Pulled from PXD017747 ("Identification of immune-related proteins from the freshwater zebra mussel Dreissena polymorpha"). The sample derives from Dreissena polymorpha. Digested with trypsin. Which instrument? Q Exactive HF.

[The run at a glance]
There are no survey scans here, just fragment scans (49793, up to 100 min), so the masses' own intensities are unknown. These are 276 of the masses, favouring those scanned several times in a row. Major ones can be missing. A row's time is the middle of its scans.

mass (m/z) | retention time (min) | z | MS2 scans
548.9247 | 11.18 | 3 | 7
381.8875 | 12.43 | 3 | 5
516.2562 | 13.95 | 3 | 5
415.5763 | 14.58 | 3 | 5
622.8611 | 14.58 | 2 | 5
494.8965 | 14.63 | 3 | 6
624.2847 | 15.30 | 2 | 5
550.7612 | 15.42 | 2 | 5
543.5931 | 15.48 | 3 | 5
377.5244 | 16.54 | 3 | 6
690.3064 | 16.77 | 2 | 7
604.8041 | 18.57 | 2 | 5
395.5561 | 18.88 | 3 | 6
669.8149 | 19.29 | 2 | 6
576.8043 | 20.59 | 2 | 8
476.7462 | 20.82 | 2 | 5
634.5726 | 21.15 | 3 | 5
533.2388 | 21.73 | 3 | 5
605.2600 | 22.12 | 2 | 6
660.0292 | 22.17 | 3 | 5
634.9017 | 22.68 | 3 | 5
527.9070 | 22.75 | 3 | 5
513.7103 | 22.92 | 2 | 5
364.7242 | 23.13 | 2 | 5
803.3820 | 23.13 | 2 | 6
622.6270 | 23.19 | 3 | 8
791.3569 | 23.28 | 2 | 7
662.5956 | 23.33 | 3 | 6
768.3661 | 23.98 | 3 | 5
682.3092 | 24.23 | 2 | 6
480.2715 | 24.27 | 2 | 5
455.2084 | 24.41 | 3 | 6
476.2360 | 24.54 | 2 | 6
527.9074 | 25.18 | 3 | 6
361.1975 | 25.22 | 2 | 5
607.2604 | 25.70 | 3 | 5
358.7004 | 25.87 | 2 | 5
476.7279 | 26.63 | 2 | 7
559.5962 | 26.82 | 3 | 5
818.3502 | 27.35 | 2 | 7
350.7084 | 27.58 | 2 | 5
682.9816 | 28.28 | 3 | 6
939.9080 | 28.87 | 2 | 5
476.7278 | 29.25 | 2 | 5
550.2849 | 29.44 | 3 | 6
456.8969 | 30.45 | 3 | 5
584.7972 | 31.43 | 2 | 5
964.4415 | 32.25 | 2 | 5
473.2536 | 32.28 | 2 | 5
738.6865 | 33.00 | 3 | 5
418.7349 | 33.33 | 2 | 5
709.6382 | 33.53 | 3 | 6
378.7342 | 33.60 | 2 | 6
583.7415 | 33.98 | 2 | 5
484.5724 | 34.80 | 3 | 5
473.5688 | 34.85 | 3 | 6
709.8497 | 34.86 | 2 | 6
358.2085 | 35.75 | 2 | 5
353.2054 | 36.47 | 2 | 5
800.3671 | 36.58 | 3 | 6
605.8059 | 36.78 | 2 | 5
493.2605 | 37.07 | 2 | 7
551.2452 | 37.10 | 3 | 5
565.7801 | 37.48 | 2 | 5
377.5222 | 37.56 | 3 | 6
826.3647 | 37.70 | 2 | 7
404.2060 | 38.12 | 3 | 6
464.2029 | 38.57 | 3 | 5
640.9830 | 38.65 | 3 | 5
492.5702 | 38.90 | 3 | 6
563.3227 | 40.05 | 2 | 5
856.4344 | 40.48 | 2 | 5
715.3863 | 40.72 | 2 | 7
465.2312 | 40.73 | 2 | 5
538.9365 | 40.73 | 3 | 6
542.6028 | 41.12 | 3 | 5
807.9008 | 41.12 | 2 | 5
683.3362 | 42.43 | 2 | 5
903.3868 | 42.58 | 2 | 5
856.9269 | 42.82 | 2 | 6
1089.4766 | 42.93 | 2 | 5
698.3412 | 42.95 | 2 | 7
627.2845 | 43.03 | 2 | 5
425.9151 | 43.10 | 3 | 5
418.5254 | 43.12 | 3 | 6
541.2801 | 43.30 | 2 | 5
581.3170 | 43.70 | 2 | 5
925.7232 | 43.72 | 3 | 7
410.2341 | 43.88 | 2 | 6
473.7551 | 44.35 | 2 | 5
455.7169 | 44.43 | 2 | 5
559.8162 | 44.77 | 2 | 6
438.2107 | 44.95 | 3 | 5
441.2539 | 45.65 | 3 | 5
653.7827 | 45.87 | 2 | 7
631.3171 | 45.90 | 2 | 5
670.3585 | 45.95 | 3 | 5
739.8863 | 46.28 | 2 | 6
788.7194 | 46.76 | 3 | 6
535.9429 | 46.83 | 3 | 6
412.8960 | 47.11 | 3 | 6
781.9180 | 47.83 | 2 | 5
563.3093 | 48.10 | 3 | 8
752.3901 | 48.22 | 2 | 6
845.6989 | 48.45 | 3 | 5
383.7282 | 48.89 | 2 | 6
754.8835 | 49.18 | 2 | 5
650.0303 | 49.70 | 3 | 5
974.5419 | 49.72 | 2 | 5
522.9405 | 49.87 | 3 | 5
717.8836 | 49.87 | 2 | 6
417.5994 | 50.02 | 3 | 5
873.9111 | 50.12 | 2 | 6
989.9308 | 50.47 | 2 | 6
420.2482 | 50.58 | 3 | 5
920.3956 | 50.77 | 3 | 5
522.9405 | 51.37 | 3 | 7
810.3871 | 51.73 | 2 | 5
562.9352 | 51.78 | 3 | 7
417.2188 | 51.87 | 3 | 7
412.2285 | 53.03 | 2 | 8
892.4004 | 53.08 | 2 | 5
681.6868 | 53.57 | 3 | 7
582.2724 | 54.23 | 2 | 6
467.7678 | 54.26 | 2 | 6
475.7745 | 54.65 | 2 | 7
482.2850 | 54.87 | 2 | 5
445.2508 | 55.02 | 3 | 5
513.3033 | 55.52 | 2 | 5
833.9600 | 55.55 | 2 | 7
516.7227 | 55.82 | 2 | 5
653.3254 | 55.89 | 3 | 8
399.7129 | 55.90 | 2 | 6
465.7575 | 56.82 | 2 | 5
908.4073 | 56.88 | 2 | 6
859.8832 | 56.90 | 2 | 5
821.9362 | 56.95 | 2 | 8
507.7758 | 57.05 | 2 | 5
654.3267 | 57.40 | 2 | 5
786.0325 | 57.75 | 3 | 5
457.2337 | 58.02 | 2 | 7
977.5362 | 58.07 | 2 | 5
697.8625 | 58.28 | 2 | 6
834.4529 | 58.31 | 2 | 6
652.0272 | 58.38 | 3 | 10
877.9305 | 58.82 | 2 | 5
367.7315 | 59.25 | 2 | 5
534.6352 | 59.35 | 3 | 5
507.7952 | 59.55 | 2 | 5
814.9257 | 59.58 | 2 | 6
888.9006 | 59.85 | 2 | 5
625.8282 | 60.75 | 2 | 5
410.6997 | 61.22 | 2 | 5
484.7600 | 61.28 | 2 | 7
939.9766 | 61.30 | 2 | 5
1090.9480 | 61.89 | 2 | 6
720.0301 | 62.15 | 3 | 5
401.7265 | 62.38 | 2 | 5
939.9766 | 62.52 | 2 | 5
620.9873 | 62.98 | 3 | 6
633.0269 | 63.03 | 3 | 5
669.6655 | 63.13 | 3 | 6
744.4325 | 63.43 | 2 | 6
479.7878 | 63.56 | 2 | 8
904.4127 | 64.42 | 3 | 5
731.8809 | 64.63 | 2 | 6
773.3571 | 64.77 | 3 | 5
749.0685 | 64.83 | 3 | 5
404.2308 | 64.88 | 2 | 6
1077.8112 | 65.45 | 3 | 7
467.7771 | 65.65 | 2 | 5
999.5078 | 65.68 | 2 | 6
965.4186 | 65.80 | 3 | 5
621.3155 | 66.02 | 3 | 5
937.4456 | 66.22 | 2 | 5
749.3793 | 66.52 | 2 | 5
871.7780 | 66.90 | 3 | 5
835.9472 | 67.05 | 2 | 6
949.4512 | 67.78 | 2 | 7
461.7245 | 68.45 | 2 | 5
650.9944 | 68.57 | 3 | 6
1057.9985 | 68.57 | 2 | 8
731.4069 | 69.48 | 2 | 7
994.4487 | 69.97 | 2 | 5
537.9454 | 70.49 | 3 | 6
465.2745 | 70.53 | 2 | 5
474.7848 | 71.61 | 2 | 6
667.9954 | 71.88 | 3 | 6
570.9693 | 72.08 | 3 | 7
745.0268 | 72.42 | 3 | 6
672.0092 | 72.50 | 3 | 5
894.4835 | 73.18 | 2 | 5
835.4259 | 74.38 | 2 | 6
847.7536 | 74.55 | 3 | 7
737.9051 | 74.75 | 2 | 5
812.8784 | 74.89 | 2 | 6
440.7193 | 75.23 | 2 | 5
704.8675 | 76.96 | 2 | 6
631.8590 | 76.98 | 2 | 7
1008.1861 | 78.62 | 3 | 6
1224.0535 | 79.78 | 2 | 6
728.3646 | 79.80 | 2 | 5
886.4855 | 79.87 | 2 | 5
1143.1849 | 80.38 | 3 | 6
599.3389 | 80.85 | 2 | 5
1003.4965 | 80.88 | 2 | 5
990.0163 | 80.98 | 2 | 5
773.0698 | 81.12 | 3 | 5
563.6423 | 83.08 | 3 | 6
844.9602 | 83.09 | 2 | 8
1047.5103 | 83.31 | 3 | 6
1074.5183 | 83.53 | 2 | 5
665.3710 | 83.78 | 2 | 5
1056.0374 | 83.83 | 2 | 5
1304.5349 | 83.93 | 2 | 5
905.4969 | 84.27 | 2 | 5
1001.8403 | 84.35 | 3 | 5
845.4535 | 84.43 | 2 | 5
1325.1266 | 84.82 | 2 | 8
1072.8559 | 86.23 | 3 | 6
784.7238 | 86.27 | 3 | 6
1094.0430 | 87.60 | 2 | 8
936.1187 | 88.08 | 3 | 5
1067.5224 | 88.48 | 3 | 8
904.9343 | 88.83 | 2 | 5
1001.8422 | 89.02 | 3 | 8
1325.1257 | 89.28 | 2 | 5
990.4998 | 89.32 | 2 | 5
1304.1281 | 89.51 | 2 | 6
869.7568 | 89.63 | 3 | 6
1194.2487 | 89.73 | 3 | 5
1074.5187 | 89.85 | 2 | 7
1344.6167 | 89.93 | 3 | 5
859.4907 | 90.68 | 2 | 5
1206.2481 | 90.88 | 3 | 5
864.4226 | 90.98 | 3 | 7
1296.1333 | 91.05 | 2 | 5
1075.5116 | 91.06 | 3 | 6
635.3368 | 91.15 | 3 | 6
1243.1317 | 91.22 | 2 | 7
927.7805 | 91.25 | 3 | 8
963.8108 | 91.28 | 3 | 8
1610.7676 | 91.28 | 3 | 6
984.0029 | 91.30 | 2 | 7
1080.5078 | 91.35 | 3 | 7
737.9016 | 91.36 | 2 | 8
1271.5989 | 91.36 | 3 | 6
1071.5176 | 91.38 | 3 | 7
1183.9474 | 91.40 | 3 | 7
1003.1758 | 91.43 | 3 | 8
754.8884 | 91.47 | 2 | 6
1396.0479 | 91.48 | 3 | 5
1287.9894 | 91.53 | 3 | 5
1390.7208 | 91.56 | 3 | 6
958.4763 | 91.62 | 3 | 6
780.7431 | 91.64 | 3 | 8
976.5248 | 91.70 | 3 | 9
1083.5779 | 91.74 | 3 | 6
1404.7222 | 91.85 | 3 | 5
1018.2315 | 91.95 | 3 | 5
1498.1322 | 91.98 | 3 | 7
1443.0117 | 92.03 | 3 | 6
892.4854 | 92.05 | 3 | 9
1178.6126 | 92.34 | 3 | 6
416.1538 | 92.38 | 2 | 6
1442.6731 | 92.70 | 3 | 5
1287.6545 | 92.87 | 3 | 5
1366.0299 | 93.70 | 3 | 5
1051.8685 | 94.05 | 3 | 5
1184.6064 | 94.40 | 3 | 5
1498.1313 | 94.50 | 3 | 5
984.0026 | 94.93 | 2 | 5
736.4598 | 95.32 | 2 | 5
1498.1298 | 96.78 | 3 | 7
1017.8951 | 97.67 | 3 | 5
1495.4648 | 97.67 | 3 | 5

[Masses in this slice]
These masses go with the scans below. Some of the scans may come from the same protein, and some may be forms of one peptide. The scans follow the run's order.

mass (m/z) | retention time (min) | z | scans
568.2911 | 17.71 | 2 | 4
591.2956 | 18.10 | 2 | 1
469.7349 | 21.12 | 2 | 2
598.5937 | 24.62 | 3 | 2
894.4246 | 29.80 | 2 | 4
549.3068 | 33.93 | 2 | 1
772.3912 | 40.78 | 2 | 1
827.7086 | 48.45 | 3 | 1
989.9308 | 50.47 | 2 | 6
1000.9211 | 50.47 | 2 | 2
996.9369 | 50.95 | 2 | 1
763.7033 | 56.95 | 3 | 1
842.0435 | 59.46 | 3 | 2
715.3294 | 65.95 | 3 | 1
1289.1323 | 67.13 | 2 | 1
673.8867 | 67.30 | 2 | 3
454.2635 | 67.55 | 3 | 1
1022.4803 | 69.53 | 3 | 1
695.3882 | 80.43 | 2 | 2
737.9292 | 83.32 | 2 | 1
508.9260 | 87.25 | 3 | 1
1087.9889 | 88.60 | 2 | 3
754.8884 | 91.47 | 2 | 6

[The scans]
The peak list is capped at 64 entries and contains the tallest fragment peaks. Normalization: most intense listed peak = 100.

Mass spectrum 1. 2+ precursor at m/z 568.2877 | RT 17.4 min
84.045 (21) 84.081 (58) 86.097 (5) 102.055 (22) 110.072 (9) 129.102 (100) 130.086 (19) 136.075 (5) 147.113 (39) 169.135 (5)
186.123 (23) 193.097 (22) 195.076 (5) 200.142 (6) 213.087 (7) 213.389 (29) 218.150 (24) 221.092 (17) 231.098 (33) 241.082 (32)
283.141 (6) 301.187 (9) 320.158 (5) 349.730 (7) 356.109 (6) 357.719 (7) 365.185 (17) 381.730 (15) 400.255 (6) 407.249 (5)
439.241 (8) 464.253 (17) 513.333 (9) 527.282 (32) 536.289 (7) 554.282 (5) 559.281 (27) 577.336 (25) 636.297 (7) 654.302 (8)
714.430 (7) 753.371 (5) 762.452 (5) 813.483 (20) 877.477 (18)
Ranked matches:
  EEDGKLVM(+15.99)AK - 99%
Protein: Profilin (DPMN_048050, A0A9D4I3M4)
Annotated peaks: 84.045 imm. E-H2O, 84.081 imm. K-NH3, 86.097 imm. L/I, 102.055 a1, 129.102 y1-H2O, 130.086 y1-NH3, 147.113 y1, 186.123 internal GK, 218.150 y2, 231.098 a2, 241.082 b2-H2O, 301.187 y3-CH4SO, 349.730 y7-CH4SO++, 356.109 b3-H2O, 365.185 y3, 381.730 y7++, 400.255 y4-CH4SO, 439.241 y8++, 464.253 y4, 536.289 prec-CH4SO++, 559.281 prec-H2O++, 577.336 y5, 654.302 b6-H2O, 753.371 b7-H2O, 762.452 y7, 813.483 y8-CH4SO, 877.477 y8

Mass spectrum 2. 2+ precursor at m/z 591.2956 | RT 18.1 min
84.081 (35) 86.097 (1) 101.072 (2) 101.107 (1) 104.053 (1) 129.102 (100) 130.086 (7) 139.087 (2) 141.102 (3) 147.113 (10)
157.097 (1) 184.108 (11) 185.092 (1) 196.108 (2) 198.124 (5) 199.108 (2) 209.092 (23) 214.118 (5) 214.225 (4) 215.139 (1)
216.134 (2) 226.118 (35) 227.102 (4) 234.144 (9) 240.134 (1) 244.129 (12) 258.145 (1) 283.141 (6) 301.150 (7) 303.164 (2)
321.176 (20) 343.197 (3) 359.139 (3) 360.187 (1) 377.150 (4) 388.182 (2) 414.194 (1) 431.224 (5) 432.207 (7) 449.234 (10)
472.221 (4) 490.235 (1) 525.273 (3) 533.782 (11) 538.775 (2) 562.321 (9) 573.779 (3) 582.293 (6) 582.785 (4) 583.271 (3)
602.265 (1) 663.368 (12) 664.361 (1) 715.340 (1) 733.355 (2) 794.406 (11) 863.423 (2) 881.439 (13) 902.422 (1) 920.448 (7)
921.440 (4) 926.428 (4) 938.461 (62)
Ranked matches:
  DKGSMTLQSSK - 99%
Protein: Profilin (DPMN_048050, A0A9D4I3M4)
Annotated peaks: 84.081 imm. K-NH3, 86.097 imm. L/I, 101.072 imm. Q, 101.107 imm. K, 104.053 imm. M, 129.102 y1-H2O, 130.086 y1-NH3, 147.113 y1, 215.139 internal TL, 216.134 a2, 226.118 b2-H2O, 227.102 b2-NH3, 234.144 y2, 244.129 b2, 283.141 b3-H2O, 301.150 b3, 303.164 y3-H2O, 321.176 y3, 343.197 internal TLQ, 360.187 a4, 377.150 internal GSMT, 388.182 b4, 431.224 y4-H2O, 432.207 y4-NH3, 449.234 y4, 525.273 y10-NH3++, 533.782 y10++, 562.321 y5, 582.293 prec-H2O++, 582.785 prec-NH3++, 602.265 b6-H2O, 663.368 y6, 715.340 b7-H2O, 733.355 b7, 794.406 y7, 863.423 y8-H2O, 881.439 y8, 920.448 y9-H2O, 921.440 y9-NH3, 938.461 y9

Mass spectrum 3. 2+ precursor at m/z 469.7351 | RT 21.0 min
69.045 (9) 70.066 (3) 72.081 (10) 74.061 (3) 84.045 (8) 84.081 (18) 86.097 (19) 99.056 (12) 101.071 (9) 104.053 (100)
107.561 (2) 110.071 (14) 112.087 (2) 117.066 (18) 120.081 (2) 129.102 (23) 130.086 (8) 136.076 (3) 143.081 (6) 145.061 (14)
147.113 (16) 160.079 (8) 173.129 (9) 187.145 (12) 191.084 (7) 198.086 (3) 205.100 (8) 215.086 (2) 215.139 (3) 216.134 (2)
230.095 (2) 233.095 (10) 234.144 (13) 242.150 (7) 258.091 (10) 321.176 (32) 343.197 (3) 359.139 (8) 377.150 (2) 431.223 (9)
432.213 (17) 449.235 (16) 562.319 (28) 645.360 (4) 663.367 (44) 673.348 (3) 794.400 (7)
Compared with scan 2, the neutral mass is about 243.12 Da lighter. The peaks in common include scan 2's y1, y2, y3, y4, y5, y6 and y7. Shifted by that mass: that scan's b4 to 145.061 (b2 here).
Ranked matches:
  GSMTLQSSK - 99%
Protein: Profilin (DPMN_048050, A0A9D4I3M4)
Annotated peaks: 74.061 imm. T, 84.045 imm. Q-NH3, 84.081 imm. K-NH3, 86.097 imm. L/I, 101.071 imm. Q, 104.053 imm. M, 117.066 a2, 129.102 y1-H2O, 130.086 y1-NH3, 145.061 b2, 147.113 y1, 187.145 internal TL-CO, 205.100 internal MT-CO, 215.086 internal MT-H2O, 215.139 internal TL, 216.134 y2-H2O, 233.095 internal MT, 234.144 y2, 242.150 internal LQ, 258.091 b3-H2O, 321.176 y3, 343.197 internal TLQ, 359.139 b4-H2O, 377.150 b4, 431.223 y4-H2O, 432.213 y4-NH3, 449.235 y4, 562.319 y5, 645.360 y6-H2O, 663.367 y6, 794.400 y7

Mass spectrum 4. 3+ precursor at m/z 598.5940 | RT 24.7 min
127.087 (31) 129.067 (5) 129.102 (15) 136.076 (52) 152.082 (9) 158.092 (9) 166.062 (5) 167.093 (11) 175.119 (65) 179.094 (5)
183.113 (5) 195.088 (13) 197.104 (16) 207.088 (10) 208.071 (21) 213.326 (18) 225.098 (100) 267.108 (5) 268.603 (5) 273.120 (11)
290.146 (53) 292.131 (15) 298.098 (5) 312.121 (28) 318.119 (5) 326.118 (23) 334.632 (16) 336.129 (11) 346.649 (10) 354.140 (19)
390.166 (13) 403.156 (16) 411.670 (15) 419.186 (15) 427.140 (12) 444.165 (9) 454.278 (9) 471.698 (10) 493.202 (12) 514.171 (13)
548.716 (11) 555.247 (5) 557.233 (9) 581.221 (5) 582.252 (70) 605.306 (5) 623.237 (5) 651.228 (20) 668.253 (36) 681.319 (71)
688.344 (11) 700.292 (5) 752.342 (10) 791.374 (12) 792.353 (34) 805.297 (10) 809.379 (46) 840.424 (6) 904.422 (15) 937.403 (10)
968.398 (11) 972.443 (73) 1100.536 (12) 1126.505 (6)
Ranked matches:
  SHEC(+57.02)HK(+43.01)YQVYEDR - 90%
Protein: Platelet-derived growth factor (PDGF) family profile domain-containing protein (DPMN_116218, A0A9D4QTC7)
Annotated peaks: 136.076 imm. Y, 158.092 y1-NH3, 175.119 y1, 197.104 a2, 207.088 b2-H2O, 225.098 b2, 267.108 internal HE, 273.120 y2-NH3, 290.146 y2, 292.131 internal YQ, 298.098 internal C(+57.02)H, 326.118 b5++, 336.129 b3-H2O, 354.140 b3, 403.156 b6-NH3++, 411.670 b6++, 419.186 y3, 427.140 internal HEC(+57.02), 493.202 b7++, 514.171 b4, 548.716 b8-NH3++, 557.233 b8++, 582.252 y4, 623.237 a5, 651.228 b5, 681.319 y5, 791.374 y6-H2O, 792.353 y6-NH3, 805.297 b6-NH3, 809.379 y6, 972.443 y7, 1126.505 y8-NH3

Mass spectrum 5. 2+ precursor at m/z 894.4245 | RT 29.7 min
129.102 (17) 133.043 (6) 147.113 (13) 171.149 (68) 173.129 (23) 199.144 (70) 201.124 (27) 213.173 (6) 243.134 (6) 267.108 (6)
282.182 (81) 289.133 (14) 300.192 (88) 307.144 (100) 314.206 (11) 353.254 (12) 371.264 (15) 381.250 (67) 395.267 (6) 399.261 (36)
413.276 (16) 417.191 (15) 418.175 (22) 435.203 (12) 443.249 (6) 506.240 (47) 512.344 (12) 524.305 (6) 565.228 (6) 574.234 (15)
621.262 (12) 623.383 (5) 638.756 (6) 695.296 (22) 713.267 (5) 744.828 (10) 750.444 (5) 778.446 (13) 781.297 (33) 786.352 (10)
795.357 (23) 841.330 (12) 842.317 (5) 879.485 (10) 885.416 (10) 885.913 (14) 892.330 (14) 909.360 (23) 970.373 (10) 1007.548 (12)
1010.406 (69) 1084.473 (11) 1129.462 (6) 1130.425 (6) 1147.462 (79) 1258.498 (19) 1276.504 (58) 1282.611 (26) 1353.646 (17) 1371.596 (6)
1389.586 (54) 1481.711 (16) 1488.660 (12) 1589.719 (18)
Ranked matches:
  VVTVIEHTQC(+57.02)DAQC(+57.02)K - 99%
Protein: Platelet-derived growth factor (PDGF) family profile domain-containing protein (DPMN_116218, A0A9D4QTC7)
Annotated peaks: 129.102 y1-H2O, 133.043 imm. C(cam), 147.113 y1, 171.149 a2, 173.129 internal VT-CO, 199.144 b2, 201.124 internal VT, 243.134 internal IE, 267.108 internal EH, 282.182 b3-H2O, 289.133 y2-H2O, 300.192 b3, 307.144 y2, 314.206 internal TVI, 371.264 a4, 381.250 b4-H2O, 399.261 b4, 413.276 internal VTVI, 417.191 y3-H2O, 418.175 y3-NH3, 435.203 y3, 443.249 internal TVIE, 506.240 y4, 512.344 b5, 565.228 y9-H2O++, 574.234 y9++, 621.262 y5, 623.383 b6-H2O, 638.756 y10++, 695.296 y11++, 744.828 y12++, 778.446 b7, 781.297 y6, 786.352 y13-H2O++, 795.357 y13++, 879.485 b8, 885.416 prec-H2O++, 885.913 prec-NH3++, 892.330 y7-NH3, 909.360 y7, 1007.548 b9, 1010.406 y8, 1129.462 y9-H2O, 1147.462 y9, 1258.498 y10-H2O, 1276.504 y10, 1282.611 b11, 1353.646 b12, 1389.586 y11, 1481.711 b13, 1488.660 y12

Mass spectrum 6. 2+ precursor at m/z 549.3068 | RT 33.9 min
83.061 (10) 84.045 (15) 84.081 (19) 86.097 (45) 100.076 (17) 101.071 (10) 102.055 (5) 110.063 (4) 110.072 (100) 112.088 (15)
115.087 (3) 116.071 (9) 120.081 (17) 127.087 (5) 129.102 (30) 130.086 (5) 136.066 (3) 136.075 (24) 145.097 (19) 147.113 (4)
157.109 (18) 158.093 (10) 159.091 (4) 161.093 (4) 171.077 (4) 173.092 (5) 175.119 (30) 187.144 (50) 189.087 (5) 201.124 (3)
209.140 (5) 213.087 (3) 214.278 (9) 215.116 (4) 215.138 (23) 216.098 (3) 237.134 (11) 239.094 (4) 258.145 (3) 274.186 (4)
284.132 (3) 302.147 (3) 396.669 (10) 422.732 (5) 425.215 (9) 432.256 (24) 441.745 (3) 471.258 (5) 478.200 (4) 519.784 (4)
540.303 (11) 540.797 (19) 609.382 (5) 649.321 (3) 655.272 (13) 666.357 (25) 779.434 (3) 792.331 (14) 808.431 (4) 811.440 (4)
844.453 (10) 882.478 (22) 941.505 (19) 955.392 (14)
Ranked matches:
  RPPSLDISGR - 98%
Protein: Vitellinogen open beta-sheet domain-containing protein (DPMN_057006, A0A9D4CUS9)
Annotated peaks: 86.097 imm. L/I, 112.088 imm. R-NH3, 157.109 y1-H2O, 158.093 y1-NH3, 175.119 y1, 215.116 y2-NH3, 237.134 b2-NH3, 258.145 internal ISG, 302.147 y3-NH3, 422.732 y8++, 432.256 y4, 471.258 y9++, 540.303 prec-H2O++, 540.797 prec-NH3++, 666.357 b6, 779.434 b7, 844.453 y8, 941.505 y9

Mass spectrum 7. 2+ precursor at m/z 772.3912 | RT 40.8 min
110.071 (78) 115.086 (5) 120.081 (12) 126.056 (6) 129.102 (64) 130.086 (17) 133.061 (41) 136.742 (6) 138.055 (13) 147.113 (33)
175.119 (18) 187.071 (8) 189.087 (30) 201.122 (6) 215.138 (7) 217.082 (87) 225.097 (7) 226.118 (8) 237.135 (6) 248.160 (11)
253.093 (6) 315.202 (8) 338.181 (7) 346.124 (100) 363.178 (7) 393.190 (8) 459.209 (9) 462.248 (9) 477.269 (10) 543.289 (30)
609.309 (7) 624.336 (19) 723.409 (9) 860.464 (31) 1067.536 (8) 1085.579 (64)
Ranked matches:
  SEELPQHVFTQTK - 99%
Protein: KY-like immunoglobulin-like domain-containing protein (DPMN_098173, A0A9D4LD64)
Annotated peaks: 110.071 imm. H, 120.081 imm. F, 129.102 y1-H2O, 130.086 y1-NH3, 147.113 y1, 189.087 a2, 217.082 b2, 226.118 internal PQ, 237.135 internal HV, 248.160 y2, 346.124 b3, 363.178 internal PQH, 459.209 b4, 462.248 internal PQHV, 477.269 y4, 543.289 y9++, 624.336 y5, 723.409 y6, 860.464 y7, 1067.536 b9, 1085.579 y9

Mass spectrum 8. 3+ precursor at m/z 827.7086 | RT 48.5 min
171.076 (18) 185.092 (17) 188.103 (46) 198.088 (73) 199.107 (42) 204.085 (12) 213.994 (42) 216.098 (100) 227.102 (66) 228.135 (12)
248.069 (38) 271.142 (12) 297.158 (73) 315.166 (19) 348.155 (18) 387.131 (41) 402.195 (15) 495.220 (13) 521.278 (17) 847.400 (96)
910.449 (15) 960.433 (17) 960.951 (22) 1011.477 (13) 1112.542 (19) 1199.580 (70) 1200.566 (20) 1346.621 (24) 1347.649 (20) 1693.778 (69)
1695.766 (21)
Ranked matches:
  NTVSC(+57.02)PEPSYFSTTTC(+57.02)KC(+57.02)TLK - 99%
Protein: Platelet-derived growth factor (PDGF) family profile domain-containing protein (DPMN_116218, A0A9D4QTC7)
Annotated peaks: 185.092 internal PS, 188.103 a2, 198.088 b2-H2O, 199.107 internal PE-CO, 216.098 b2, 227.102 internal PE, 248.069 internal SC(+57.02), 297.158 b3-H2O, 315.166 b3, 348.155 internal PSY, 387.131 internal C(+57.02)PE, 402.195 b4, 495.220 internal PSYF, 521.278 y4, 847.400 y14++, 910.449 y7, 960.433 y16++, 1011.477 y8, 1112.542 y9, 1199.580 y10, 1346.621 y11, 1693.778 y14

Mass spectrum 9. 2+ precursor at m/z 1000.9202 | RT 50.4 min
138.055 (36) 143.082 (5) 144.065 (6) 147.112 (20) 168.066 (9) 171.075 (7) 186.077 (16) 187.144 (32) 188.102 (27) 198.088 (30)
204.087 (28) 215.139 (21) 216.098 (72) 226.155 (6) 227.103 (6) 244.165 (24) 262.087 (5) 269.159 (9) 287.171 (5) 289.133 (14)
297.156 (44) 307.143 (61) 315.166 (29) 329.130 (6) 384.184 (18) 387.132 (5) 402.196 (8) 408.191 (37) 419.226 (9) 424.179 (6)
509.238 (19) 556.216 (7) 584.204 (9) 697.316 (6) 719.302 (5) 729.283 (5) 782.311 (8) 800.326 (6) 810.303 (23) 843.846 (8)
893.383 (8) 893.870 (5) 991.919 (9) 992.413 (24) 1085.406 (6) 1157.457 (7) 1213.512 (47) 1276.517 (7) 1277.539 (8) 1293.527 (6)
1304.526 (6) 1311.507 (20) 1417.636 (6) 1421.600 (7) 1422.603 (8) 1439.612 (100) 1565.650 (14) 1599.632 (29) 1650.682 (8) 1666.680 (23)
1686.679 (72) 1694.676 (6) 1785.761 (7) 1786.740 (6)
Compared with scan 8, this peptide measures about 480.28 Da lighter. The peaks in common include that scan's b2, b3 and b4.
Ranked matches:
  NTVSC(+57.02)PEPSYFSTTTC(+57.02)K plus a sodium ion in place of a proton (+21.982 Da), site not determined - 90%
Protein: Platelet-derived growth factor (PDGF) family profile domain-containing protein (DPMN_116218, A0A9D4QTC7)
Annotated peaks: 147.112 y1, 188.102 a2, 198.088 b2-H2O, 216.098 b2, 262.087 internal TC(+57.02), 287.171 a3, 289.133 y2-H2O, 297.156 b3-H2O, 307.143 y2, 315.166 b3, 384.184 b4-H2O, 402.196 b4, 408.191 y3, 509.238 y4, 697.316 y6, 782.311 a7, 800.326 y13++, 810.303 b7, 843.846 y14++, 893.383 y15++, 991.919 prec-H2O++, 992.413 prec-NH3++, 1157.457 b10, 1304.526 b11, 1421.600 y12-H2O, 1422.603 y12-NH3, 1439.612 y12, 1599.632 y13, 1686.679 y14, 1694.676 b15, 1785.761 y15

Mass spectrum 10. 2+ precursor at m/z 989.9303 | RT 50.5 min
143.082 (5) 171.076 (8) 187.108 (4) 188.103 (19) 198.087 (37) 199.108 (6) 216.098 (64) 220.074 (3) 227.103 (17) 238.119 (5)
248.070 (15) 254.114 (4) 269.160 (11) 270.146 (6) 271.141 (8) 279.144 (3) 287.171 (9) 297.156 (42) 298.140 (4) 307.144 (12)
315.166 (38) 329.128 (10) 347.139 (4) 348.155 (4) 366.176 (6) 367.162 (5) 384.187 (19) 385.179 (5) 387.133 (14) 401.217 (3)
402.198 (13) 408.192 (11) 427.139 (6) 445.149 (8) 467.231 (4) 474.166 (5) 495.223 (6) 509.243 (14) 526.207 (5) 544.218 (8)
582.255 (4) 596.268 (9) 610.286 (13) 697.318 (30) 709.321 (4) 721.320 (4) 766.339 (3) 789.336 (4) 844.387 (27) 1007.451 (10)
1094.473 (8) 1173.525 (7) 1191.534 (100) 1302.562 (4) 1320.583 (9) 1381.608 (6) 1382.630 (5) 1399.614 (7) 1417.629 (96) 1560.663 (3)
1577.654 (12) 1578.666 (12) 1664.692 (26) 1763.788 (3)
Against scan 9, the neutral mass is about 21.98 Da lighter. The peaks in common include scan 9's b2, b3, b4, y2, y3, y4 and y6. Moved by the same mass, divided by the ion's charge: scan 9's y12 to 1417.629, y13 to 1577.654, y13++ to 789.336, y14 to 1664.692.
Ranked matches:
  NTVSC(+57.02)PEPSYFSTTTC(+57.02)K - 99%
Protein: Platelet-derived growth factor (PDGF) family profile domain-containing protein (DPMN_116218, A0A9D4QTC7)
Annotated peaks: 187.108 internal VS, 188.103 a2, 198.087 b2-H2O, 199.108 internal PE-CO, 216.098 b2, 220.074 internal SC(+57.02)-CO, 227.103 internal PE, 248.070 internal SC(+57.02), 287.171 a3, 297.156 b3-H2O, 298.140 b3-NH3, 307.144 y2, 315.166 b3, 329.128 internal VSC(+57.02)-H2O, 347.139 internal VSC(+57.02), 348.155 internal PSY, 384.187 b4-H2O, 387.133 internal C(+57.02)PE, 402.198 b4, 408.192 y3, 474.166 internal SC(+57.02)PE, 495.223 y8-H2O++, 509.243 y4, 544.218 b5-H2O, 582.255 internal PSYFS, 596.268 y10++, 610.286 y5, 697.318 y6, 709.321 y12++, 721.320 internal PEPSYF, 789.336 y13++, 844.387 y7, 1007.451 y8, 1094.473 y9, 1173.525 y10-H2O, 1191.534 y10, 1302.562 y11-H2O, 1320.583 y11, 1399.614 y12-H2O, 1417.629 y12, 1577.654 y13, 1578.666 y13 isotope, 1664.692 y14

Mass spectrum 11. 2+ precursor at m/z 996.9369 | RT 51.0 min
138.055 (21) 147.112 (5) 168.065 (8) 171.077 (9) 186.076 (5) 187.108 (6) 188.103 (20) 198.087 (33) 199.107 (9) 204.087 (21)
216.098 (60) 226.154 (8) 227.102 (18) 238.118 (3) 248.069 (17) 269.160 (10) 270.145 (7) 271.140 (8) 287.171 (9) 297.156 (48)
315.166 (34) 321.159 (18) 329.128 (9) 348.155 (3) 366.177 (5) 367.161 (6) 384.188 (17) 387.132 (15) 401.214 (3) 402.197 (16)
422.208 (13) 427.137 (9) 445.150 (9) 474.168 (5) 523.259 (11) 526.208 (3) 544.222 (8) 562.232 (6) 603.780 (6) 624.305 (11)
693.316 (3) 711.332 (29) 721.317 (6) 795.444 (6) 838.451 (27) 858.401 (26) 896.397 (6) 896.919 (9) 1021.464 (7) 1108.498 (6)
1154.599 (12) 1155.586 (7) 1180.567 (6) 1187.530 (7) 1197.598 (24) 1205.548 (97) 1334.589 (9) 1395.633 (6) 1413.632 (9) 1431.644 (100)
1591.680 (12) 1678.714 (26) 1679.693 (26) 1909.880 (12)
Compared with scan 10, the neutral mass is about 14.01 Da heavier. The peaks in common include scan 10's b2, b3 and b4. Shifted by that mass: that scan's y2 to 321.159, y3 to 422.208, y4 to 523.259, y5 to 624.305, y6 to 711.332.
Ranked matches:
  NTVSC(+57.02)PEPSYFSTTTC(+71.04)K - 90%
Protein: Platelet-derived growth factor (PDGF) family profile domain-containing protein (DPMN_116218, A0A9D4QTC7)
Annotated peaks: 147.112 y1, 187.108 internal VS, 188.103 a2, 198.087 b2-H2O, 199.107 internal PE-CO, 216.098 b2, 227.102 internal PE, 248.069 internal SC(+57.02), 287.171 a3, 297.156 b3-H2O, 315.166 b3, 321.159 y2, 348.155 internal PSY, 384.188 b4-H2O, 387.132 internal C(+57.02)PE, 402.197 b4, 422.208 y3, 474.168 internal SC(+57.02)PE, 523.259 y4, 544.222 b5-H2O, 562.232 b5, 624.305 y5, 693.316 y6-H2O, 711.332 y6, 721.317 internal PEPSYF, 858.401 y7, 1021.464 y8, 1108.498 y9, 1187.530 y10-H2O, 1205.548 y10, 1334.589 y11, 1413.632 y12-H2O, 1431.644 y12, 1591.680 y13, 1678.714 y14

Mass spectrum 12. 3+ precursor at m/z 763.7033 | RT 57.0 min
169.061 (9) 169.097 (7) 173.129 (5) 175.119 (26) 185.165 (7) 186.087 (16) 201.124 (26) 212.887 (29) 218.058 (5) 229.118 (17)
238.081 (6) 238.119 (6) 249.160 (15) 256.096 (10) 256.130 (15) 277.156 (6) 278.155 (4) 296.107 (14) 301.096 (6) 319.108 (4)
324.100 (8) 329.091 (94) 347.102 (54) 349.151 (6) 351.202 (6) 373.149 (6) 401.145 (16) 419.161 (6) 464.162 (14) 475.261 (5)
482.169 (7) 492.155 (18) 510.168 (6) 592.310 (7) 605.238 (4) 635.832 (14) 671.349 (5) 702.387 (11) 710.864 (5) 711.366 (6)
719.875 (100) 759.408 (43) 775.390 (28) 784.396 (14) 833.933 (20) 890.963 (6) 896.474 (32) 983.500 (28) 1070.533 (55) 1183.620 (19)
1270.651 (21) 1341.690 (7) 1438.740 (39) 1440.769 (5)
Ranked matches:
  EGC(+57.02)YIVEPASLSSHGNLSNVR - 99%
Protein: KY-like immunoglobulin-like domain-containing protein (DPMN_098173, A0A9D4LD64)
Annotated peaks: 169.061 b2-H2O, 169.097 internal PA, 173.129 internal SL-CO, 175.119 y1, 201.124 internal SL, 218.058 internal GC(+57.02), 229.118 internal VE, 238.119 internal PAS-H2O, 249.160 internal YI-CO, 256.130 internal PAS, 277.156 internal YI, 296.107 internal C(+57.02)Y-CO, 319.108 a3, 324.100 internal C(+57.02)Y, 329.091 b3-H2O, 347.102 b3, 475.261 y4, 482.169 a4, 492.155 b4-H2O, 510.168 b4, 592.310 y11++, 605.238 b5-H2O, 635.832 y12++, 671.349 y13++, 702.387 y6, 710.864 y14-H2O++, 711.366 y14-NH3++, 719.875 y14++, 759.408 y7, 775.390 y15-H2O++, 784.396 y15++, 833.933 y16++, 896.474 y8, 983.500 y9, 1070.533 y10, 1183.620 y11, 1270.651 y12, 1341.690 y13, 1438.740 y14

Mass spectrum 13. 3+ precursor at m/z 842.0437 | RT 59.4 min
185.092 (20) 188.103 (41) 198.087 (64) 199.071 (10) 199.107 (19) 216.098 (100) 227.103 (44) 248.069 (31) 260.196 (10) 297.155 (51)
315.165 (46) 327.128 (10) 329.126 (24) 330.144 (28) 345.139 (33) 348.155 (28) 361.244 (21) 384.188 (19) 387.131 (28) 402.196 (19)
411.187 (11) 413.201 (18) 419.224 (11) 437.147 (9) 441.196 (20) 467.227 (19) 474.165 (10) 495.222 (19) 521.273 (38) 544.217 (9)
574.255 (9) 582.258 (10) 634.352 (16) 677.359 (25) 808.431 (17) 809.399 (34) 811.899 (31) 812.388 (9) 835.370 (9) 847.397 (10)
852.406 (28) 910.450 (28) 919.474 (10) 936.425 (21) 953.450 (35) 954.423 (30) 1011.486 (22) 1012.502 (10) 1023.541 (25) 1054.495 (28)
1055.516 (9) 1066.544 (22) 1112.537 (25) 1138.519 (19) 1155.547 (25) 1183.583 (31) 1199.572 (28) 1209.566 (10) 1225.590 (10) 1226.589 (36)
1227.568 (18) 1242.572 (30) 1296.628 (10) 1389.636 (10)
Relative to scan 8, the neutral mass is about 43.01 Da heavier. Shared peaks include that scan's b2, b3, b4 and y4. Shifted by that mass: that scan's y7 to 953.450, y8 to 1054.495, y9 to 1155.547, y10 to 1242.572, y11 to 1389.636.
Ranked matches:
  NTVSC(+57.02)PEPSYFSTTTC(+57.02)K(+43.01)C(+57.02)TLK - 90%
Protein: Platelet-derived growth factor (PDGF) family profile domain-containing protein (DPMN_116218, A0A9D4QTC7)
Annotated peaks: 185.092 internal PS, 188.103 a2, 198.087 b2-H2O, 199.071 b2-NH3, 199.107 internal PE-CO, 216.098 b2, 227.103 internal PE, 248.069 internal SC(+57.02), 260.196 y2, 297.155 b3-H2O, 315.165 b3, 330.144 internal PSY-H2O, 348.155 internal PSY, 361.244 y3, 384.188 b4-H2O, 387.131 internal C(+57.02)PE, 402.196 b4, 411.187 internal PEPS, 474.165 internal SC(+57.02)PE, 495.222 internal PSYF, 521.273 y4, 544.217 b5-H2O, 582.258 internal PSYFS, 835.370 y6-NH3, 852.406 y6, 936.425 y7-NH3, 953.450 y7, 1054.495 y8, 1138.519 y9-NH3, 1155.547 y9, 1242.572 y10, 1389.636 y11

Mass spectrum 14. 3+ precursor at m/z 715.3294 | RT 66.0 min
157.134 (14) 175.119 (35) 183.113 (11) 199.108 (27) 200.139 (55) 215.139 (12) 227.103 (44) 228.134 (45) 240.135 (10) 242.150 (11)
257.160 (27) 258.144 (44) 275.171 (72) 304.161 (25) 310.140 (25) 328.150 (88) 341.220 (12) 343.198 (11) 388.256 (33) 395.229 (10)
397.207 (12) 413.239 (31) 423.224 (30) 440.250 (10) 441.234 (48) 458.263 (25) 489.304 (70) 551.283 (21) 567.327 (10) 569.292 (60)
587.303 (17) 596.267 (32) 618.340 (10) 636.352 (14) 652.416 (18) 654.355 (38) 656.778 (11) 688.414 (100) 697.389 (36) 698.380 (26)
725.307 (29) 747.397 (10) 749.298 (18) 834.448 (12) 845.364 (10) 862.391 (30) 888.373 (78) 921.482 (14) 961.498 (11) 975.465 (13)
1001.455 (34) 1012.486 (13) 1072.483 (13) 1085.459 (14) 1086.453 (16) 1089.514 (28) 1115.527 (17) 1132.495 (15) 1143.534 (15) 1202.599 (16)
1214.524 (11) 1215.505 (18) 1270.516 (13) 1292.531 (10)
Ranked matches:
  AREPLSPTC(+57.02)MLYEYEER - 99%
Protein: C1q domain-containing protein (DPMN_133673, A0A9D4JB81)
Annotated peaks: 175.119 y1, 304.161 y2, 395.229 internal PLSP, 567.327 b5, 596.267 y4, 636.352 b6-H2O, 654.355 b6, 725.307 y5, 834.448 b8-H2O, 888.373 y6, 1001.455 y7, 1012.486 b9, 1115.527 a10, 1132.495 y8, 1143.534 b10, 1292.531 y9

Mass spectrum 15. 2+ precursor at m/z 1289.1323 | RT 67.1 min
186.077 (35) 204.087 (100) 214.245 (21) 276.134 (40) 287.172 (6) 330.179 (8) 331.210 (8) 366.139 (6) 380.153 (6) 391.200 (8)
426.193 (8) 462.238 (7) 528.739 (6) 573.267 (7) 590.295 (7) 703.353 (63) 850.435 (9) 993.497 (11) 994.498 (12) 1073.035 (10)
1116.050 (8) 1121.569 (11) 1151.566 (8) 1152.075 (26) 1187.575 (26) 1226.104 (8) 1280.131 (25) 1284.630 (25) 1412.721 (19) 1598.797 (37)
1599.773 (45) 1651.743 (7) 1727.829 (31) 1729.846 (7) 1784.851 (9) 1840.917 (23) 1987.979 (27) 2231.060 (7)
Ranked matches:
  FQASGVFLEGEKYQFLREEDGK - 99%
Protein: Profilin (DPMN_048050, A0A9D4I3M4)
Annotated peaks: 276.134 b2, 391.200 internal SGVF, 573.267 b6-NH3, 590.295 b6, 850.435 b8, 993.497 y8, 994.498 y16++, 1116.050 y19++, 1121.569 y9, 1151.566 y20++, 1187.575 b20++, 1280.131 prec-H2O++, 1284.630 y10, 1412.721 y11, 1598.797 y13, 1727.829 y14, 1840.917 y15, 1987.979 y16, 2231.060 y19

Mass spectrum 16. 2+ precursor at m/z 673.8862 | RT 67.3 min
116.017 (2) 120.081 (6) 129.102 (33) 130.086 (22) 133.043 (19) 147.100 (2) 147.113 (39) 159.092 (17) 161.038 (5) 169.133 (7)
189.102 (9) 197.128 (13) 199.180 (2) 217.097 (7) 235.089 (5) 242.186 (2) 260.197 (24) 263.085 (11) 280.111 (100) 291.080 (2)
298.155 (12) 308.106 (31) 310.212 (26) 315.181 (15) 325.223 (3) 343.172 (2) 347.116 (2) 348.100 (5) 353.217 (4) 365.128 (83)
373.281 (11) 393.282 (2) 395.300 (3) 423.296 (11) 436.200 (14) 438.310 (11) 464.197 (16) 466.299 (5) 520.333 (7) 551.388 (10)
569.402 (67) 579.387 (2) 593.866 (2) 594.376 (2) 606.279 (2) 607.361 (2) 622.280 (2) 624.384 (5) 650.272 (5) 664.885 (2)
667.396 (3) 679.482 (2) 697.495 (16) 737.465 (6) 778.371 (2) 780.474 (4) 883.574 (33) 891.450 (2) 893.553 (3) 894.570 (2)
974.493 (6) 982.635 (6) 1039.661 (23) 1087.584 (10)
Ranked matches:
  C(+57.02)FGVWKPVLLK - 99%
Protein: Platelet-derived growth factor (PDGF) family profile domain-containing protein (DPMN_116218, A0A9D4QTC7)
Annotated peaks: 120.081 imm. F, 129.102 y1-H2O, 130.086 y1-NH3, 133.043 a1, 147.113 y1, 159.092 imm. W, 169.133 internal PV-CO, 197.128 internal PV, 242.186 y2-H2O, 260.197 y2, 280.111 a2, 308.106 b2, 310.212 internal PVL, 315.181 internal WK, 325.223 internal KPV, 347.116 b3-H2O, 365.128 b3, 373.281 y3, 423.296 internal PVLL, 436.200 a4, 438.310 internal KPVL, 464.197 b4, 520.333 y9++, 569.402 y5, 593.866 y10++, 622.280 a5, 650.272 b5, 664.885 prec-H2O++, 697.495 y6, 778.371 b6, 883.574 y7, 974.493 b8, 982.635 y8, 1039.661 y9, 1087.584 b9

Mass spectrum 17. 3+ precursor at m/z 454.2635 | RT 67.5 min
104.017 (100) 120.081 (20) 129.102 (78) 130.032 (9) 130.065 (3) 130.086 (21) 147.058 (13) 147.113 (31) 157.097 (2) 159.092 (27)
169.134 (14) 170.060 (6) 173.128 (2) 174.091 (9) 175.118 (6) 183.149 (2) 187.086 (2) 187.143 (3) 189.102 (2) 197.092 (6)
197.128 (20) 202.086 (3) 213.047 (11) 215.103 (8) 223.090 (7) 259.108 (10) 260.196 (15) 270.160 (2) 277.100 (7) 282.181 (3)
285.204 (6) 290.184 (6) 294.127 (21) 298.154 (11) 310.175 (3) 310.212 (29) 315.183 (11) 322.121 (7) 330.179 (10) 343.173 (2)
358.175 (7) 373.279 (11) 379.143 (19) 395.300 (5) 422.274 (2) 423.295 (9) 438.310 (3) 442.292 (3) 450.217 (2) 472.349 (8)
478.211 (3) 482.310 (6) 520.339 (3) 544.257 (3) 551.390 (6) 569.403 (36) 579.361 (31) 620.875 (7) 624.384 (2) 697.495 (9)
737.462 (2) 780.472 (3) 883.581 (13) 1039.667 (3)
Against scan 16, the neutral mass is about 14.01 Da heavier. The peaks in common include scan 16's y1, y2, y3, y5, y6, y7, y9 and y9++. Moved by the same mass: scan 16's b2 to 322.121, b3 to 379.143, b4 to 478.211.
Ranked matches:
  C(+71.04)FGVWKPVLLK - 70%
  something else - 30%
Protein: Platelet-derived growth factor (PDGF) family profile domain-containing protein (DPMN_116218, A0A9D4QTC7), if the peptide is right
Annotated peaks: 120.081 imm. F, 129.102 y1-H2O, 130.086 y1-NH3, 147.058 a1, 147.113 y1, 159.092 imm. W, 187.143 y3++, 260.196 y2, 285.204 y5++, 294.127 a2, 310.212 internal PVL, 322.121 b2, 373.279 y3, 379.143 b3, 423.295 internal PVLL, 438.310 internal KPVL, 442.292 y7++, 450.217 a4, 472.349 y4, 478.211 b4, 520.339 y9++, 569.403 y5, 697.495 y6, 883.581 y7, 1039.667 y9

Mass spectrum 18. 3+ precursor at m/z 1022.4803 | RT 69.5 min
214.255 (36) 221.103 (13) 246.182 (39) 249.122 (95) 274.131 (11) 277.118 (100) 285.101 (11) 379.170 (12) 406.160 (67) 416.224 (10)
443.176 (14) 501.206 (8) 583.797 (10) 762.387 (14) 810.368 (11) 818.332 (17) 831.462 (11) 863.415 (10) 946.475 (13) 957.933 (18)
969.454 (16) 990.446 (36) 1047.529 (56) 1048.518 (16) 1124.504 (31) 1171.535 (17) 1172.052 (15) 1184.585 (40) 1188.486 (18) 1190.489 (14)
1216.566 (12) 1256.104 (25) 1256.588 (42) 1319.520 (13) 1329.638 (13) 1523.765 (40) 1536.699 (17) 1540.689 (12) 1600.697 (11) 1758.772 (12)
Ranked matches:
  FEEFGLSTESHFEPEIHTDTNQLEVK via the M+2 peak - 90%
Protein: KY-like immunoglobulin-like domain-containing protein (DPMN_098173, A0A9D4LD64)
Annotated peaks: 246.182 y2, 249.122 a2, 277.118 b2, 406.160 b3, 501.206 internal ESHF, 583.797 y10-H2O++, 762.387 y13++, 810.368 b7, 831.462 y7, 946.475 y8, 1047.529 y9, 1184.585 y10, 1256.104 y22++, 1329.638 y23++, 1523.765 y13

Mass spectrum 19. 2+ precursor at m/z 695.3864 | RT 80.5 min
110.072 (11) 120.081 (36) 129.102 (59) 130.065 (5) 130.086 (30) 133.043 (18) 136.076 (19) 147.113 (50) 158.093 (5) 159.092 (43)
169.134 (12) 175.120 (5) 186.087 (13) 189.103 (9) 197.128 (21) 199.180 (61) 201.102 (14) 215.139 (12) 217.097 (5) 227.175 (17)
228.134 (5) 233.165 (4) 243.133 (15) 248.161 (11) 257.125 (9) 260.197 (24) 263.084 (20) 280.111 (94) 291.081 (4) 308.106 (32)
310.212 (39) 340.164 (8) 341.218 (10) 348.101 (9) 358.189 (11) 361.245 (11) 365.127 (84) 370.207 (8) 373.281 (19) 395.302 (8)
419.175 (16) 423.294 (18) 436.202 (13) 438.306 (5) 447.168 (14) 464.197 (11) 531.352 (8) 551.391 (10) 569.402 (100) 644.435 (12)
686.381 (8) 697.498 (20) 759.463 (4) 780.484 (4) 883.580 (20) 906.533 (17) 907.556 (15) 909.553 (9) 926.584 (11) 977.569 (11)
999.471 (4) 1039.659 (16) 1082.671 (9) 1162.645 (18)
Compared with scan 16, the neutral mass is about 43.00 Da heavier. Recurring here: scan 16's b2, b3, b4, y1, y2, y3 and y5. Moved by the same mass: scan 16's y7 to 926.584, y9 to 1082.671.
Ranked matches:
  C(+57.02)FGVWK(+43.01)PVLLK - 65%
  something else - 35%
Protein: Platelet-derived growth factor (PDGF) family profile domain-containing protein (DPMN_116218, A0A9D4QTC7), if the peptide is right
Annotated peaks: 120.081 imm. F, 129.102 y1-H2O, 130.086 y1-NH3, 133.043 a1, 147.113 y1, 159.092 imm. W, 169.134 internal PV-CO, 197.128 internal PV, 199.180 internal LL-CO, 227.175 internal LL, 260.197 y2, 280.111 a2, 308.106 b2, 310.212 internal PVL, 358.189 internal WK(+43.01), 365.127 b3, 373.281 y3, 423.294 internal PVLL, 436.202 a4, 464.197 b4, 569.402 y5, 686.381 prec-H2O++, 909.553 y7-NH3, 926.584 y7, 1082.671 y9

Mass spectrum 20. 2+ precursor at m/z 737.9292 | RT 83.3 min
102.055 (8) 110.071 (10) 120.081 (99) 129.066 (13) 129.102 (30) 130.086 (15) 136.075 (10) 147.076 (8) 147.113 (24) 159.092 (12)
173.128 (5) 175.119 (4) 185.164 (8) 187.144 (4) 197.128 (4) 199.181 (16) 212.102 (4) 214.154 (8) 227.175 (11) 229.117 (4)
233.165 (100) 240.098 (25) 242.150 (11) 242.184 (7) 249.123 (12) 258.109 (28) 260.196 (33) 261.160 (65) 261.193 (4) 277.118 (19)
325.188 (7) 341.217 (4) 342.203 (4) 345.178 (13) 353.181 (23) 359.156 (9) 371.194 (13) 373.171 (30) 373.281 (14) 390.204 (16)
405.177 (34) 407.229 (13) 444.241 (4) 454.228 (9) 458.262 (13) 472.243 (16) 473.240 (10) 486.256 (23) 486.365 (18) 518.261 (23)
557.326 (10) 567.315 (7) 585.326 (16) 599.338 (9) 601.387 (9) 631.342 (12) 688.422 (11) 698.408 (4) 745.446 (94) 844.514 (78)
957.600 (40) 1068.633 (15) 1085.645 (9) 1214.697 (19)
Ranked matches:
  LFEQLVGSDLILK - 99%
Protein: Platelet-derived growth factor (PDGF) family profile domain-containing protein (DPMN_116218, A0A9D4QTC7)
Annotated peaks: 102.055 imm. E, 120.081 imm. F, 129.102 y1-H2O, 130.086 y1-NH3, 147.113 y1, 199.181 internal LI-CO, 214.154 internal QL-CO, 227.175 internal LI, 229.117 internal DL, 233.165 a2, 240.098 internal EQ-H2O, 242.150 internal QL, 242.184 y2-H2O, 249.123 internal FE-CO, 258.109 internal EQ, 260.196 y2, 261.160 b2, 277.118 internal FE, 341.217 internal QLV, 342.203 internal DLI, 353.181 internal EQL-H2O, 359.156 internal VGSD, 371.194 internal EQL, 373.171 internal GSDL, 373.281 y3, 390.204 b3, 405.177 internal FEQ, 486.365 y4, 518.261 b4, 599.338 y11-NH3++, 601.387 y5, 631.342 b5, 688.422 y6, 745.446 y7, 844.514 y8, 957.600 y9, 1068.633 y10-NH3, 1085.645 y10, 1214.697 y11

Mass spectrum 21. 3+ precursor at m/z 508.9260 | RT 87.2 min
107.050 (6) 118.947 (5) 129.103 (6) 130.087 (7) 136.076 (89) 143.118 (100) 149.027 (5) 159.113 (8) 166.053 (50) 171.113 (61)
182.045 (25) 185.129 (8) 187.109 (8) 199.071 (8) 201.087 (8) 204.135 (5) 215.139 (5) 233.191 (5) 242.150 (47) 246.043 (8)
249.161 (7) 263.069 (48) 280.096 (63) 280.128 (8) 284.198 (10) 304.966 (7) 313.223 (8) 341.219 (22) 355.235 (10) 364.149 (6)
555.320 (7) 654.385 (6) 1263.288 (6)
Ranked matches:
  AVAVIAEYLESVNM(+15.99) - 90%
Protein: Profilin (DPMN_048050, A0A9D4I3M4)
Annotated peaks: 136.076 imm. Y, 143.118 a2, 159.113 internal SV-CO, 166.053 y1, 171.113 b2, 185.129 internal IA, 187.109 internal SV, 201.087 internal AE, 242.150 b3, 263.069 y2-NH3, 280.096 y2, 284.198 internal AVI, 313.223 a4, 341.219 b4, 355.235 internal AVIA, 364.149 internal AEY, 654.385 b7

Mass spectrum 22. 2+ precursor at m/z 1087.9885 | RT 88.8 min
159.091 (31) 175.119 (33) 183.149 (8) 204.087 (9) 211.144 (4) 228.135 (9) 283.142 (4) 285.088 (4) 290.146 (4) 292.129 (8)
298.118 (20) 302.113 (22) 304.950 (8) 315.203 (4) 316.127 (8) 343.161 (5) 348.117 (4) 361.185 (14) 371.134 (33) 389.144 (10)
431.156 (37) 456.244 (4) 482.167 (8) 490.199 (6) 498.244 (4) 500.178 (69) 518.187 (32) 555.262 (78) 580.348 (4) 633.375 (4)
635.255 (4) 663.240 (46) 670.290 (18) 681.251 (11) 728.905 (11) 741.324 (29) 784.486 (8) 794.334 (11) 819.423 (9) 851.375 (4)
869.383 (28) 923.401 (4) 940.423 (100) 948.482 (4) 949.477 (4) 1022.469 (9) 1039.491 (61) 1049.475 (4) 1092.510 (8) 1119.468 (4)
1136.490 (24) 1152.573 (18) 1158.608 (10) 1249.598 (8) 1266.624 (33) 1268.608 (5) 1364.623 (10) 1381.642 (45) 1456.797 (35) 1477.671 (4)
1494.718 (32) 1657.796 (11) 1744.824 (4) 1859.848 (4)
Ranked matches:
  (+42.01)-SWDSYLDNLVAQADGHADR - 99%
Protein: Profilin (DPMN_048050, A0A9D4I3M4)
Annotated peaks: 159.091 imm. W, 175.119 y1, 228.135 internal NL, 290.146 y2, 298.118 b2-H2O, 302.113 internal WD, 316.127 b2, 343.161 internal LDN, 361.185 y3, 371.134 internal WDS-H2O, 389.144 internal WDS, 431.156 b3, 456.244 internal LDNL, 498.244 y4, 500.178 b4-H2O, 518.187 b4, 555.262 y5, 663.240 b5-H2O, 670.290 y6, 681.251 b5, 741.324 y7, 794.334 b6, 851.375 y8-H2O, 869.383 y8, 923.401 y9-NH3, 940.423 y9, 1022.469 y10-NH3, 1039.491 y10, 1119.468 b9-NH3, 1136.490 b9, 1152.573 y11, 1249.598 y12-NH3, 1266.624 y12, 1364.623 y13-NH3, 1381.642 y13, 1494.718 y14, 1657.796 y15, 1744.824 y16, 1859.848 y17

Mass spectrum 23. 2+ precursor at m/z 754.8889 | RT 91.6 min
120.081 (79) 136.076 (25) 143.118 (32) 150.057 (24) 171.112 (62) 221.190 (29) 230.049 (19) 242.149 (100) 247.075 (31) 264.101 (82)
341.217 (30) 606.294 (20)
Relative to scan 21, this peptide measures about 15.99 Da lighter. Recurring here: scan 21's b2, b3 and b4. Shifted by that mass: that scan's y1 to 150.057, y2 to 264.101.
Ranked matches:
  AVAVIAEYLESVNM - 90%
Protein: Profilin (DPMN_048050, A0A9D4I3M4)
Annotated peaks: 136.076 imm. Y, 143.118 a2, 150.057 y1, 171.112 b2, 242.149 b3, 247.075 y2-NH3, 264.101 y2, 341.217 b4

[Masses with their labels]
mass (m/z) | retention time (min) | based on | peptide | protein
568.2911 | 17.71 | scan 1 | EEDGKLVM(+15.99)AK | Profilin (A0A9D4I3M4)
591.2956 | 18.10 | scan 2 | DKGSMTLQSSK | Profilin (A0A9D4I3M4)
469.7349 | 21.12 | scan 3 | GSMTLQSSK | Profilin (A0A9D4I3M4)
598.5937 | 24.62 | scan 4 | SHEC(+57.02)HK(+43.01)YQVYEDR | Platelet-derived growth factor (PDGF) family profile domain-containing protein (A0A9D4QTC7)
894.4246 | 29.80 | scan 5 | VVTVIEHTQC(+57.02)DAQC(+57.02)K | Platelet-derived growth factor (PDGF) family profile domain-containing protein (A0A9D4QTC7)
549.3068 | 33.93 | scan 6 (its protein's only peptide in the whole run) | RPPSLDISGR | Vitellinogen open beta-sheet domain-containing protein (A0A9D4CUS9) (rests on one peptide)
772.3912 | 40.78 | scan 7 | SEELPQHVFTQTK | KY-like immunoglobulin-like domain-containing protein (A0A9D4LD64)
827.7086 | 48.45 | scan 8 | NTVSC(+57.02)PEPSYFSTTTC(+57.02)KC(+57.02)TLK | Platelet-derived growth factor (PDGF) family profile domain-containing protein (A0A9D4QTC7)
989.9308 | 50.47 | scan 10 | NTVSC(+57.02)PEPSYFSTTTC(+57.02)K | Platelet-derived growth factor (PDGF) family profile domain-containing protein (A0A9D4QTC7)
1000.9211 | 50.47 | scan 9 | NTVSC(+57.02)PEPSYFSTTTC(+57.02)K with a sodium ion in place of a proton (+21.982 Da) (unlocalised) | Platelet-derived growth factor (PDGF) family profile domain-containing protein (A0A9D4QTC7)
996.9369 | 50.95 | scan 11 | NTVSC(+57.02)PEPSYFSTTTC(+71.04)K | Platelet-derived growth factor (PDGF) family profile domain-containing protein (A0A9D4QTC7)
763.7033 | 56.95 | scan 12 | EGC(+57.02)YIVEPASLSSHGNLSNVR | KY-like immunoglobulin-like domain-containing protein (A0A9D4LD64)
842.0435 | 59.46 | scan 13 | NTVSC(+57.02)PEPSYFSTTTC(+57.02)K(+43.01)C(+57.02)TLK | Platelet-derived growth factor (PDGF) family profile domain-containing protein (A0A9D4QTC7)
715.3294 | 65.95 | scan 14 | AREPLSPTC(+57.02)MLYEYEER | C1q domain-containing protein (A0A9D4JB81)
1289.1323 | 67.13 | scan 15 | FQASGVFLEGEKYQFLREEDGK | Profilin (A0A9D4I3M4)
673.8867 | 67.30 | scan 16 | C(+57.02)FGVWKPVLLK | Platelet-derived growth factor (PDGF) family profile domain-containing protein (A0A9D4QTC7)
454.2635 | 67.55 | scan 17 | C(+71.04)FGVWKPVLLK (uncertain) | Platelet-derived growth factor (PDGF) family profile domain-containing protein (A0A9D4QTC7), if the peptide is right
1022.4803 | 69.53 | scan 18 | FEEFGLSTESHFEPEIHTDTNQLEVK via the M+2 peak | KY-like immunoglobulin-like domain-containing protein (A0A9D4LD64)
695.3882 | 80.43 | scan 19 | C(+57.02)FGVWK(+43.01)PVLLK (uncertain) | Platelet-derived growth factor (PDGF) family profile domain-containing protein (A0A9D4QTC7), if the peptide is right
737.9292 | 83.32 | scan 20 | LFEQLVGSDLILK | Platelet-derived growth factor (PDGF) family profile domain-containing protein (A0A9D4QTC7)
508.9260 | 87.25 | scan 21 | AVAVIAEYLESVNM(+15.99) | Profilin (A0A9D4I3M4)
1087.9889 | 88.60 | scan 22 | (+42.01)-SWDSYLDNLVAQADGHADR | Profilin (A0A9D4I3M4)
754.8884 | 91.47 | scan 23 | AVAVIAEYLESVNM | Profilin (A0A9D4I3M4)

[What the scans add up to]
- Scans 1, 2, 3, 15, 21, 22 and 23: 6 peptides of Profilin (DPMN_048050, A0A9D4I3M4). These scans cover residues 2-20, 63-89, 92-102 and 122-135 of its 135 residues.
- Scans 4, 5, 8, 9, 10, 11, 13, 16 and 20: 6 peptides of Platelet-derived growth factor (PDGF) family profile domain-containing protein (DPMN_116218, A0A9D4QTC7). These scans cover residues 153-167, 170-182, 218-238, 250-262 and 341-351 of its 363 residues. Scans 17 and 19 may belong here too.
- Scans 7, 12 and 18: 3 peptides of KY-like immunoglobulin-like domain-containing protein (DPMN_098173, A0A9D4LD64). These scans cover residues 18-43, 62-74 and 135-155 of its 221 residues.